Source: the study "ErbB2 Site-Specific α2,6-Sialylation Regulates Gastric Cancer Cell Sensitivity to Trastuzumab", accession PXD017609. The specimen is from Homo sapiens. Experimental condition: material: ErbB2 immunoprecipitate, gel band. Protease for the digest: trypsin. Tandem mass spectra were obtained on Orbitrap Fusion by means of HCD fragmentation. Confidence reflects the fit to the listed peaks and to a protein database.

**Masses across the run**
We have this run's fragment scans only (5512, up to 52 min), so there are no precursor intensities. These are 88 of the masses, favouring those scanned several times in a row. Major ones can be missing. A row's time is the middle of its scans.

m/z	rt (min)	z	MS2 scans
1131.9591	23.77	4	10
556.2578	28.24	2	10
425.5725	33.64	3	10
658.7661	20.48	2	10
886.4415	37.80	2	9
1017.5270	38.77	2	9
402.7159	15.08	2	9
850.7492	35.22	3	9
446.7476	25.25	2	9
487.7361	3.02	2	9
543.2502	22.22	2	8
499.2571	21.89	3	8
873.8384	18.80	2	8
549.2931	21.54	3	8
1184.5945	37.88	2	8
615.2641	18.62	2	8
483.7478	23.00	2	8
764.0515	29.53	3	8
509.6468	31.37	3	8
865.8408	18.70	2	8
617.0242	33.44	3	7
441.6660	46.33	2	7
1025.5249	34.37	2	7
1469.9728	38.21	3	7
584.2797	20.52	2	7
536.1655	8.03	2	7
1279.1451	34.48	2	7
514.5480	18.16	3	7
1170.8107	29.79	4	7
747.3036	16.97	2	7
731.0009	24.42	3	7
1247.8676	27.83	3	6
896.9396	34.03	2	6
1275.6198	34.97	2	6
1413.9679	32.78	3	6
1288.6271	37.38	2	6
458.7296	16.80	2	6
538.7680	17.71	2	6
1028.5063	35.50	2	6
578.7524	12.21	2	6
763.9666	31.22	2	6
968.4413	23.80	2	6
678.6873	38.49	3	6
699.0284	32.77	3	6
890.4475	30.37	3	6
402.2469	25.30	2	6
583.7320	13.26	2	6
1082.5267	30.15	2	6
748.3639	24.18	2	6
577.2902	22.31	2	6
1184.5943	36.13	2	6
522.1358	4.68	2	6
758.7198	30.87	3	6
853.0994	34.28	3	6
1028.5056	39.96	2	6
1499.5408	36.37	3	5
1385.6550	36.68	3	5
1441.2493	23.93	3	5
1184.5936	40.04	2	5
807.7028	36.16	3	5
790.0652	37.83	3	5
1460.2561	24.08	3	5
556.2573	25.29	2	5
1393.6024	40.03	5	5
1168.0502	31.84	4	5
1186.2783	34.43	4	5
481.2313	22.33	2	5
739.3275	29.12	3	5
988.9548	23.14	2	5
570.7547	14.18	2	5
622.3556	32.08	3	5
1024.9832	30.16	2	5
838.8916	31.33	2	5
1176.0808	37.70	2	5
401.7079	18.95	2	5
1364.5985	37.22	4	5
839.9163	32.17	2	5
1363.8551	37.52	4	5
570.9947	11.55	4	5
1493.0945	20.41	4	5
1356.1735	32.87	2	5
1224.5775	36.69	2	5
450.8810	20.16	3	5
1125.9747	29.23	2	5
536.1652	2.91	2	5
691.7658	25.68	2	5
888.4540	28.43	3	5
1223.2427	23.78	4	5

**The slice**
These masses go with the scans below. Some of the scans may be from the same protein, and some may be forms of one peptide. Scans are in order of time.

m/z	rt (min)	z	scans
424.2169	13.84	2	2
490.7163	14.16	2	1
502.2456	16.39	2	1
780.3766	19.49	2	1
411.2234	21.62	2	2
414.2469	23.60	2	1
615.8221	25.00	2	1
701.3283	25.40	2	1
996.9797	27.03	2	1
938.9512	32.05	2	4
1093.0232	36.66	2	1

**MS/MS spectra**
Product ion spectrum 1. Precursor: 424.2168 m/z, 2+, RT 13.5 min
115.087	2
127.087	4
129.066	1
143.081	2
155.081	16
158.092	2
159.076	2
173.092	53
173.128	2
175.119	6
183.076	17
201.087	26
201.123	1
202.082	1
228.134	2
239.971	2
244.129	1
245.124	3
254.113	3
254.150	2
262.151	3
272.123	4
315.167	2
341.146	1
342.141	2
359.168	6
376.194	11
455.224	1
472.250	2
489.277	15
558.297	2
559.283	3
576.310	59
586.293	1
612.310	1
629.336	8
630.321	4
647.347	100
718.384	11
Peptide candidates:
1. [+42.0106]-SAASLNSR, probability 0.85
Labelled peaks: 647.347 y6 | 576.310 y5 | 173.092 a2 | 201.087 b2 | 183.076 b2-H2O | 489.277 y4 | 718.384 y7 | 376.194 y3 | 629.336 y6-H2O | 359.168 y3-NH3 | 175.119 y1 | 630.321 y6-NH3 | 272.123 b3 | 245.124 y2-NH3 | 262.151 y2 | 254.113 b3-H2O | 559.283 y5-NH3 | 558.297 y5-H2O | 173.128 internal SL-CO | 159.076 internal AS | 115.087 internal AA-CO | 472.250 y4-NH3 | 228.134 internal LN | 143.081 internal AA | 158.092 y1-NH3 | 315.167 internal SLN | 201.123 internal SL | 244.129 a3 | 341.146 b4-H2O | 202.082 internal NS

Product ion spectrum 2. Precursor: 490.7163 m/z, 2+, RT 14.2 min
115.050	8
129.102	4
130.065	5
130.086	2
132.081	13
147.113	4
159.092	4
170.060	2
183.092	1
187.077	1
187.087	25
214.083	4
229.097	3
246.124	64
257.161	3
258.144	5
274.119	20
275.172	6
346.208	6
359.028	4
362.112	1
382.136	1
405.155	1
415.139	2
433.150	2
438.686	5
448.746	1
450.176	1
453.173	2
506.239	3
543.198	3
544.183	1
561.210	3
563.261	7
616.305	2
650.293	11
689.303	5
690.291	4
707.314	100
Peptide candidates:
1. SWGSGC[+57.0215]AQK, probability 0.99
Labelled peaks: 707.314 y7 | 246.124 a2 | 274.119 b2 | 650.293 y6 | 563.261 y5 | 275.172 y2 | 346.208 y3 | 258.144 y2-NH3 | 689.303 y7-H2O | 438.686 y8-NH3^2+ | 159.092 immonium W | 147.113 y1 | 690.291 y7-NH3 | 129.102 y1-H2O | 506.239 y4 | 257.161 y2-H2O | 130.086 y1-NH3 | 362.112 internal GSGC[+57.0215]

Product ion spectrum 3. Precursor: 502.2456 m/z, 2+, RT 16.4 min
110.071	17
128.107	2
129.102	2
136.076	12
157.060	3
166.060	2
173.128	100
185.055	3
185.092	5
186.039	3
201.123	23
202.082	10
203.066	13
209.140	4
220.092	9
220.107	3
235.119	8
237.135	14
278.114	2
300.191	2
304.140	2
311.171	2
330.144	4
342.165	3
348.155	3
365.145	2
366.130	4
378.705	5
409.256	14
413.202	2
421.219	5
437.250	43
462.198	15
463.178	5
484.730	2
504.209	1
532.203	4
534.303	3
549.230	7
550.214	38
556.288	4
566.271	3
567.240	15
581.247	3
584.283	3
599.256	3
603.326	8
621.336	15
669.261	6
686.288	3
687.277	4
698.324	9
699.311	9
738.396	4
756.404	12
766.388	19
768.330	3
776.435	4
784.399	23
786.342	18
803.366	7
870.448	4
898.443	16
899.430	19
Peptide candidates:
1. SIVHPSYNS, probability 0.99
Labelled peaks: 173.128 a2 | 437.250 b4 | 550.214 y5-NH3 | 784.399 b7 | 201.123 b2 | 766.388 b7-H2O | 899.430 y8-NH3 | 786.342 y7-NH3 | 110.071 immonium H | 898.443 b8 | 462.198 internal PSYN | 567.240 y5 | 621.336 b6 | 237.135 internal VH | 409.256 a4 | 203.066 y2-NH3 | 136.076 immonium Y | 756.404 a7 | 202.082 y2-H2O | 220.092 y2 | 235.119 internal HP | 603.326 b6-H2O | 549.230 y5-H2O | 803.366 y7 | 185.092 internal PS | 421.219 internal VHPS | 870.448 a8 | 209.140 internal VH-CO | 366.130 y3-NH3 | 687.277 y6-NH3 | 330.144 internal PSY-H2O | 686.288 y6-H2O | 348.155 internal PSY | 534.303 b5 | 365.145 y3-H2O | 311.171 b6^2+ | 300.191 b3 | 278.114 internal YN

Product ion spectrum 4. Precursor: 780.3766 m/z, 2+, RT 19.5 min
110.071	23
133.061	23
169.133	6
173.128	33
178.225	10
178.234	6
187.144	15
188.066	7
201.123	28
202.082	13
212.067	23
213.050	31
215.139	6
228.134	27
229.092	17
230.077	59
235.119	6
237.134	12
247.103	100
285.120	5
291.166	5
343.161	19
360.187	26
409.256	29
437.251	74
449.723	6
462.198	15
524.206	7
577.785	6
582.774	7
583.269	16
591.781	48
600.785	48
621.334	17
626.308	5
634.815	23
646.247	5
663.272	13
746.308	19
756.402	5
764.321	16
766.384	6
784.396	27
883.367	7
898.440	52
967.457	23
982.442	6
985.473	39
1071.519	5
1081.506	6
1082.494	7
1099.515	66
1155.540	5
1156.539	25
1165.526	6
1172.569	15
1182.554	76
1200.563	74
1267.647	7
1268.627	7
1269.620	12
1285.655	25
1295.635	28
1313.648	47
Compared with scan 3, the neutral mass is about 556.26 Da heavier. Shared peaks include that scan's b2, b4, b6, b7 and b8.
Peptide candidates:
1. SIVHPSYNSNTLNN, probability 0.99
Labelled peaks: 247.103 y2 | 1182.554 b11-H2O | 1200.563 b11 | 437.251 b4 | 1099.515 b10 | 230.077 y2-NH3 | 898.440 b8 | 591.781 b11-H2O^2+ | 600.785 b11^2+ | 1313.648 b12 | 985.473 b9 | 173.128 a2 | 409.256 a4 | 201.123 b2 | 1295.635 b12-H2O | 228.134 internal LN | 784.396 b7 | 360.187 y3 | 1285.655 a12 | 133.061 y1 | 967.457 b9-H2O | 110.071 immonium H | 343.161 y3-NH3 | 229.092 y2-H2O | 621.334 b6 | 462.198 internal PSYN | 1172.569 a11 | 187.144 internal TL-CO | 663.272 internal PSYNSN | 202.082 internal NS | 237.134 internal VH | 1082.494 b10-NH3 | 1081.506 b10-H2O | 215.139 internal TL | 449.723 b8^2+ | 235.119 internal HP | 766.384 b7-H2O | 1071.519 a10 | 756.402 a7

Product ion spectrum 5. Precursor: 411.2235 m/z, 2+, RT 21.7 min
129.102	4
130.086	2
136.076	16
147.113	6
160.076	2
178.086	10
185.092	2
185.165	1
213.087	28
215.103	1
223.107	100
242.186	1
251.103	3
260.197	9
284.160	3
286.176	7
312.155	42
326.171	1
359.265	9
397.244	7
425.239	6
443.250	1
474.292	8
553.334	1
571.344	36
Peptide candidates:
1. YSPDVLK, probability 0.90
Labelled peaks: 223.107 a2 | 312.155 internal PDV | 571.344 y5 | 213.087 internal PD | 136.076 immonium Y | 359.265 y3 | 260.197 y2 | 474.292 y4 | 286.176 y5^2+ | 425.239 internal PDVL | 147.113 y1 | 129.102 y1-H2O | 251.103 b2 | 185.092 internal SP | 130.086 y1-NH3 | 215.103 internal DV | 242.186 y2-H2O | 553.334 y5-H2O

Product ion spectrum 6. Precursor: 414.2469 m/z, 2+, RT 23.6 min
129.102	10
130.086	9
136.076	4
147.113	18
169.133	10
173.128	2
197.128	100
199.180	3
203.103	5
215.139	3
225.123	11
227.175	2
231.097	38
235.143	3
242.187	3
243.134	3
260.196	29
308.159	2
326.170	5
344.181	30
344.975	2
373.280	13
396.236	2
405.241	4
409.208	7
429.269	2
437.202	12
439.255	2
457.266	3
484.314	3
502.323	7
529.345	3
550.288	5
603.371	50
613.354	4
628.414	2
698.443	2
Peptide candidates:
1. [+26.0157]-VAELLEK, probability 0.50
2. [+26.0157]-VAELELK, probability 0.35
The peaks leave doubt about the order of one residue pair.
Labelled peaks (first sequence): 197.128 b2 | 147.113 y1 | 129.102 y1-H2O | 169.133 a2 | 130.086 y1-NH3 | 502.323 y4 | 326.170 b3 | 613.354 y5-H2O | 405.241 parent-H2O^2+ | 484.314 y4-H2O | 308.159 b3-H2O | 439.255 b4

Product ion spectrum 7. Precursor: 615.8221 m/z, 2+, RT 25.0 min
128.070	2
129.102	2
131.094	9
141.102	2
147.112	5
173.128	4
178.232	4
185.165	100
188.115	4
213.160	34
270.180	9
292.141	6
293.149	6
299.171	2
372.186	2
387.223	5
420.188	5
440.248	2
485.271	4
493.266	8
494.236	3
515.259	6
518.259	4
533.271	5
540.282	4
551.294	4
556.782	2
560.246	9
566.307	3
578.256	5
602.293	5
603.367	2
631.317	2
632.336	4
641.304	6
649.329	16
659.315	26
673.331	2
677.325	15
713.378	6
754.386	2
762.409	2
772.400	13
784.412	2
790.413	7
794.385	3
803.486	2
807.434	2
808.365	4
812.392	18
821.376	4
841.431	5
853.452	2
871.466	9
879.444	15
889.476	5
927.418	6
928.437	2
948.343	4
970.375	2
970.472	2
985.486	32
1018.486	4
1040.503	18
Peptide candidates: unassigned

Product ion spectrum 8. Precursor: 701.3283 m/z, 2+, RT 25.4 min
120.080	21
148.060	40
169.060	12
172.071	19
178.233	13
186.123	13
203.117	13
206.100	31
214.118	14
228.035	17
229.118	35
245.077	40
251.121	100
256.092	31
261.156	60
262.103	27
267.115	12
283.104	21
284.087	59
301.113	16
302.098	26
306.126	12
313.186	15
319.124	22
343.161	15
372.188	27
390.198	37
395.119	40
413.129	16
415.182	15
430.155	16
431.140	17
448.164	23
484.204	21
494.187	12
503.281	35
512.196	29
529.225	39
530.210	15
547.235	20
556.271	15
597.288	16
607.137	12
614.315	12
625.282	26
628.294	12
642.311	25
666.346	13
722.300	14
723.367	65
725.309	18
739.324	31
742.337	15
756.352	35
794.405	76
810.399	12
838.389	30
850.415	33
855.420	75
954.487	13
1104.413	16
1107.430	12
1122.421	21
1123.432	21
Peptide candidates:
1. LGEDNINVVEGNE, probability 0.99
Labelled peaks: 855.420 b8 | 245.077 y2-NH3 | 148.060 y1 | 529.225 b5 | 756.352 b7 | 739.324 b7-NH3 | 838.389 b8-NH3 | 512.196 b5-NH3 | 262.103 y2 | 302.098 y3-NH3 | 625.282 b6-NH3 | 642.311 b6 | 448.164 y4 | 319.124 y3 | 547.235 y5 | 431.140 y4-NH3 | 301.113 y3-H2O | 430.155 y4-H2O | 742.337 y7-H2O | 343.161 internal DNI | 415.182 b4 | 530.210 y5-NH3 | 313.186 internal NVV | 954.487 b9 | 614.315 a6 | 628.294 y6-H2O

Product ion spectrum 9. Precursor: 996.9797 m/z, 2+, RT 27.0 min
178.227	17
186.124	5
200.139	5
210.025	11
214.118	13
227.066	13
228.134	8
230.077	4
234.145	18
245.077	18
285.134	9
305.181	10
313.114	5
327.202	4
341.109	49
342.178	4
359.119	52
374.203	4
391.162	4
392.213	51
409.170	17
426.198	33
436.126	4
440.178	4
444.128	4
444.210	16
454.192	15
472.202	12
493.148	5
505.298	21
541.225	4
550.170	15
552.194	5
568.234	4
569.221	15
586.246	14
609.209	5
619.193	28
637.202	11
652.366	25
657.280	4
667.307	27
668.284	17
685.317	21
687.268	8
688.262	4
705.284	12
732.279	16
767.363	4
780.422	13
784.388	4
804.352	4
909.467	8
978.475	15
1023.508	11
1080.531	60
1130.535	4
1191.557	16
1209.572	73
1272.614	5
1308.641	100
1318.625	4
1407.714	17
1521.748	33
Peptide candidates:
1. EDNINVVEGNEQFISASK, probability 0.99
Labelled peaks: 1308.641 y12 | 1209.572 y11 | 1080.531 y10 | 359.119 b3 | 392.213 y4 | 341.109 b3-H2O | 1521.748 y14 | 667.307 b6-H2O | 652.366 y6 | 505.298 y5 | 685.317 b6 | 245.077 b2 | 234.145 y2 | 1407.714 y13 | 668.284 b6-NH3 | 1191.557 y11-H2O | 444.210 a4 | 569.221 b5-NH3 | 454.192 b4-H2O | 586.246 b5 | 227.066 b2-H2O | 214.118 internal NV | 780.422 y7 | 472.202 b4 | 1023.508 y9 | 305.181 y3 | 909.467 y8 | 228.134 internal NI | 200.139 internal NI-CO | 186.124 internal NV-CO | 230.077 internal DN | 568.234 b5-H2O | 327.202 internal INV | 342.178 internal NIN | 767.363 b7-NH3 | 784.388 b7 | 374.203 y4-H2O

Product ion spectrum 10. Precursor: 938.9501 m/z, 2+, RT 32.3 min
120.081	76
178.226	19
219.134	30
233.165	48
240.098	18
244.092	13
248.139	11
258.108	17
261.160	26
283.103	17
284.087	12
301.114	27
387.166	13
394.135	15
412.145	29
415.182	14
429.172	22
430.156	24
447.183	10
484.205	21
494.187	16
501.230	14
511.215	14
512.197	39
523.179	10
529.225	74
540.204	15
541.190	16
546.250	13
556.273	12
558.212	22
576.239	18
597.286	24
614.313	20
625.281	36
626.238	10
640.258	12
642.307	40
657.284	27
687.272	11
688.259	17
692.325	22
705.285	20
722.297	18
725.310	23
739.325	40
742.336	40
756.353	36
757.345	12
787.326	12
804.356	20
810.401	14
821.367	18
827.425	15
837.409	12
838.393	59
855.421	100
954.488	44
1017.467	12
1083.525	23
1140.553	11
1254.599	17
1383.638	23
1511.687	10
Compared with scan 8, the neutral mass is about 475.24 Da heavier. Recurring here: that scan's b4, b5, b6, b7, b8 and b9.
Peptide candidates:
1. LGEDNINVVEGNEQFIS, probability 0.99
Labelled peaks: 855.421 b8 | 120.081 immonium F | 529.225 b5 | 838.393 b8-NH3 | 233.165 internal FI-CO | 954.488 b9 | 739.325 b7-NH3 | 642.307 b6 | 512.197 b5-NH3 | 625.281 b6-NH3 | 756.353 b7 | 219.134 y2 | 301.114 internal EGN | 261.160 internal FI | 430.156 internal EGNE | 1083.525 b10 | 1383.638 b13 | 429.172 internal GNEQ | 614.313 a6 | 240.098 internal EQ-H2O | 283.103 internal EGN-H2O | 1254.599 b12 | 258.108 internal EQ | 827.425 a8 | 511.215 b5-H2O | 501.230 a5 | 415.182 b4 | 244.092 internal NE | 837.409 b8-H2O | 1140.553 b11 | 1511.687 b14

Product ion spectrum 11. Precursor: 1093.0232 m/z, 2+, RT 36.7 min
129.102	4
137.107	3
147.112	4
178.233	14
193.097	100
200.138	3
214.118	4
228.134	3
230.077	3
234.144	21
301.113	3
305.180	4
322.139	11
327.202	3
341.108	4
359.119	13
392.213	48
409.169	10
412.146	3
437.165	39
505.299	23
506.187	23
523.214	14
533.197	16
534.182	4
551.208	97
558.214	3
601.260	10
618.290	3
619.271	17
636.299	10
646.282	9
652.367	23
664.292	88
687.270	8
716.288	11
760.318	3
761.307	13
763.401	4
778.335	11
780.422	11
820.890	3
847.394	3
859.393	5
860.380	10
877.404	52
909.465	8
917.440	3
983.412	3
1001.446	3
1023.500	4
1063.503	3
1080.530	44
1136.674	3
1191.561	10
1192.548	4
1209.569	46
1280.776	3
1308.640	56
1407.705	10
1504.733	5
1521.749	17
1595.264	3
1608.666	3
Relative to scan 9, the neutral mass is about 192.09 Da heavier. The peaks in common include scan 9's y7, y8, y9, y10, y11, y12, y13 and y14. Shifted by that mass: scan 9's b2 to 437.165 (b4 here), b3 to 551.208 (b5 here), b4 to 664.292 (b6 here), b5 to 778.335 (b7 here), b6 to 877.404 (b8 here).
Peptide candidates:
1. LGEDNINVVEGNEQFISASK with a sodium ion in place of a proton (+21.982 Da) (unlocalised), probability 0.90
Labelled peaks: 551.208 b5 | 664.292 b6 | 1308.640 y12 | 877.404 b8 | 392.213 y4 | 1209.569 y11 | 1080.530 y10 | 437.165 b4 | 505.299 y5 | 652.367 y6 | 234.144 y2 | 1521.749 y14 | 533.197 b5-H2O | 523.214 a5 | 761.307 b7-NH3 | 780.422 y7 | 778.335 b7 | 322.139 b3 | 409.169 a4 | 1407.705 y13 | 1191.561 y11-H2O | 636.299 a6 | 860.380 b8-NH3 | 646.282 b6-H2O | 909.465 y8 | 1504.733 y14-NH3 | 859.393 b8-H2O | 305.180 y3 | 214.118 internal NV | 1192.548 y11-NH3 | 129.102 y1-H2O | 147.112 y1 | 534.182 b5-NH3 | 1023.500 y9 | 763.401 y7-NH3 | 200.138 internal NI-CO | 228.134 internal NI | 760.318 b7-H2O | 301.113 internal EGN | 327.202 internal INV | 1063.503 y10-NH3 | 230.077 internal DN

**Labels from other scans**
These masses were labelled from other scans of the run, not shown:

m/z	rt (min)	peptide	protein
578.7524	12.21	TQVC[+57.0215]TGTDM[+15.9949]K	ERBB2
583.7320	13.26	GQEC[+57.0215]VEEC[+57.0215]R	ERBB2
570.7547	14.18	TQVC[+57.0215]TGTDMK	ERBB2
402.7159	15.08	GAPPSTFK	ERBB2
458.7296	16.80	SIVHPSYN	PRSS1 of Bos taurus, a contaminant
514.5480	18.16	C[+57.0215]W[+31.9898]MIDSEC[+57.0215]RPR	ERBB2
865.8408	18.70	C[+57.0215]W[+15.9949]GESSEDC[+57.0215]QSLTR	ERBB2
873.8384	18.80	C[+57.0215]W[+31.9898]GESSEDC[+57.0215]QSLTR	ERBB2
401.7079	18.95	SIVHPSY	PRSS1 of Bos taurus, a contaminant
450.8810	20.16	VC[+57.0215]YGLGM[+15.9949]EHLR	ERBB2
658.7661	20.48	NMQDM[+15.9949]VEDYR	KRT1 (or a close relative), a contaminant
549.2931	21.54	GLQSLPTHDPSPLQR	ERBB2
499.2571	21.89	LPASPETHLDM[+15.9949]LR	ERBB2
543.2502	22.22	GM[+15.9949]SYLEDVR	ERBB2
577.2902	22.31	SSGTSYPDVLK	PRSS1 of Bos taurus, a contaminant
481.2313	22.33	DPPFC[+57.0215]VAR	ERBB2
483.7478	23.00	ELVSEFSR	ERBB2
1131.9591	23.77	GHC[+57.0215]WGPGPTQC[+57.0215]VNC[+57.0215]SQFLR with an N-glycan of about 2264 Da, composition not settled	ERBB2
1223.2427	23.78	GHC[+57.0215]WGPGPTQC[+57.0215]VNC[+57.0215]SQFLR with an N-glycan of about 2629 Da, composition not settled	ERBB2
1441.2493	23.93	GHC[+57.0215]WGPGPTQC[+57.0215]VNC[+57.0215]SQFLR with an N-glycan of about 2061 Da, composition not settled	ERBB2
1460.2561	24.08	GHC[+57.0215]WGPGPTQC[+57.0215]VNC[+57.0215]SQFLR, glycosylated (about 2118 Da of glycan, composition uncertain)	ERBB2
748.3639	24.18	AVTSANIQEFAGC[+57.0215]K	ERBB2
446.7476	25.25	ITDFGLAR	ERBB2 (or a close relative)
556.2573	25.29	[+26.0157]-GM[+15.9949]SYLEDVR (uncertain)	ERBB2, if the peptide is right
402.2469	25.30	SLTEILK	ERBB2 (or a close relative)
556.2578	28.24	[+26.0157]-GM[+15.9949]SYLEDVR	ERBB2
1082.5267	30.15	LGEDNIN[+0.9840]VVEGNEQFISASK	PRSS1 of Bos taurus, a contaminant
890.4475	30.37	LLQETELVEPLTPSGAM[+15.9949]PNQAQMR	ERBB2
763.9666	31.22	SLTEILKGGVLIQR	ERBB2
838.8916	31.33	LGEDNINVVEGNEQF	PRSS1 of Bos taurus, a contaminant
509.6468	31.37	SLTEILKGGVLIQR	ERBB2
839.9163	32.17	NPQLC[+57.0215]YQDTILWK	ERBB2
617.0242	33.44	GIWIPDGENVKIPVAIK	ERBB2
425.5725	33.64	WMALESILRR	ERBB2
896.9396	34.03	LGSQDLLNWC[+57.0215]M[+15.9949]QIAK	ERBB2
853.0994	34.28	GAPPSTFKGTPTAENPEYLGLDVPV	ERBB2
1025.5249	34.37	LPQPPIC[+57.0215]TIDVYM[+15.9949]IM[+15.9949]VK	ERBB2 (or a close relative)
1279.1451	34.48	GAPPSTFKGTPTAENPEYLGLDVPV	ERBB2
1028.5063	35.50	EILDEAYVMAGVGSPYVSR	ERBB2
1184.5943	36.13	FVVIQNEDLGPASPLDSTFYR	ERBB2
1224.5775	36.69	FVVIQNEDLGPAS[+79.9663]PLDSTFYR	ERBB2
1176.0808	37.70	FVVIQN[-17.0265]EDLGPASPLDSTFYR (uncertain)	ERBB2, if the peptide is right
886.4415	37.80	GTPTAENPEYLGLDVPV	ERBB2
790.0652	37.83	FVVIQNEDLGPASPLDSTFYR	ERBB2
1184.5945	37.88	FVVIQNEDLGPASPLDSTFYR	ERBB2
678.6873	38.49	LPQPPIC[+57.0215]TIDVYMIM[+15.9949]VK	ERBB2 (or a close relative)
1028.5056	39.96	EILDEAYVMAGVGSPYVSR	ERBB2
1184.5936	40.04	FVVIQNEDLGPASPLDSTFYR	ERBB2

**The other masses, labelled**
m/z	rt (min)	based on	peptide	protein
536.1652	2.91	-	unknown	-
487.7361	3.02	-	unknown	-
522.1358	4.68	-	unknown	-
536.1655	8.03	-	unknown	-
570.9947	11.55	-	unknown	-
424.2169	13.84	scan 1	[+42.0106]-SAASLNSR	PRSS1 of Bos taurus, a contaminant
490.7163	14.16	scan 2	SWGSGC[+57.0215]AQK	PRSS1 of Bos taurus, a contaminant
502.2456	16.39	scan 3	SIVHPSYNS	PRSS1 of Bos taurus, a contaminant
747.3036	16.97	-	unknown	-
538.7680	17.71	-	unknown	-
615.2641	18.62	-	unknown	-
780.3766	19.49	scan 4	SIVHPSYNSNTLNN	PRSS1 of Bos taurus, a contaminant
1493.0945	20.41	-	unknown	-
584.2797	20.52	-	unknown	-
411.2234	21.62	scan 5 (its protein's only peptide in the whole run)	YSPDVLK	ECPAS (rests on one peptide)
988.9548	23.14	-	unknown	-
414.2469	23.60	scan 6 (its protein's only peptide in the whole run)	[+26.0157]-VAELLEK (uncertain)	FAM83H, if the peptide is right (rests on one peptide)
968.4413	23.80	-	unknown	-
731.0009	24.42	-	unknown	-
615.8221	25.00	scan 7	unknown	-
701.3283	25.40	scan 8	LGEDNINVVEGNE	PRSS1 of Bos taurus, a contaminant
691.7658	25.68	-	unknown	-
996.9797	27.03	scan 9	EDNINVVEGNEQFISASK	PRSS1 of Bos taurus, a contaminant
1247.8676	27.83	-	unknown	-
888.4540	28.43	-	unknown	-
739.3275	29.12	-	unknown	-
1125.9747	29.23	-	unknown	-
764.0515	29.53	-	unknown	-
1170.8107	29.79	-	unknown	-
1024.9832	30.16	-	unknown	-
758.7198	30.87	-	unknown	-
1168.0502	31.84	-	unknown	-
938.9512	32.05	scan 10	LGEDNINVVEGNEQFIS	PRSS1 of Bos taurus, a contaminant
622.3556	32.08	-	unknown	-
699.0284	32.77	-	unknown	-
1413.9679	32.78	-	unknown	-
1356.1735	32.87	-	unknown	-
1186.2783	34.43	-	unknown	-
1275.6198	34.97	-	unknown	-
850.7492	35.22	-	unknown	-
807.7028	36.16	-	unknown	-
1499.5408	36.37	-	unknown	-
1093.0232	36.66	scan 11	LGEDNINVVEGNEQFISASK and a sodium ion in place of a proton (+21.982 Da), position not fixed by the fragments	PRSS1 of Bos taurus, a contaminant
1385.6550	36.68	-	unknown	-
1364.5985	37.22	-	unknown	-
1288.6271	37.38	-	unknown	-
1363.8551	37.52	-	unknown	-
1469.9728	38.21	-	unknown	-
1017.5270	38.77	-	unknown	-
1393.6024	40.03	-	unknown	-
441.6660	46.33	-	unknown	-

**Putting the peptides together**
- Scans 1, 2, 3, 4, 8, 9, 10 and 11: 8 peptides of Serine protease 1 (PRSS1, P00760, Bos taurus), a common contaminant. These scans cover residues 73-106, 115-122 and 215-223 of its 246 residues.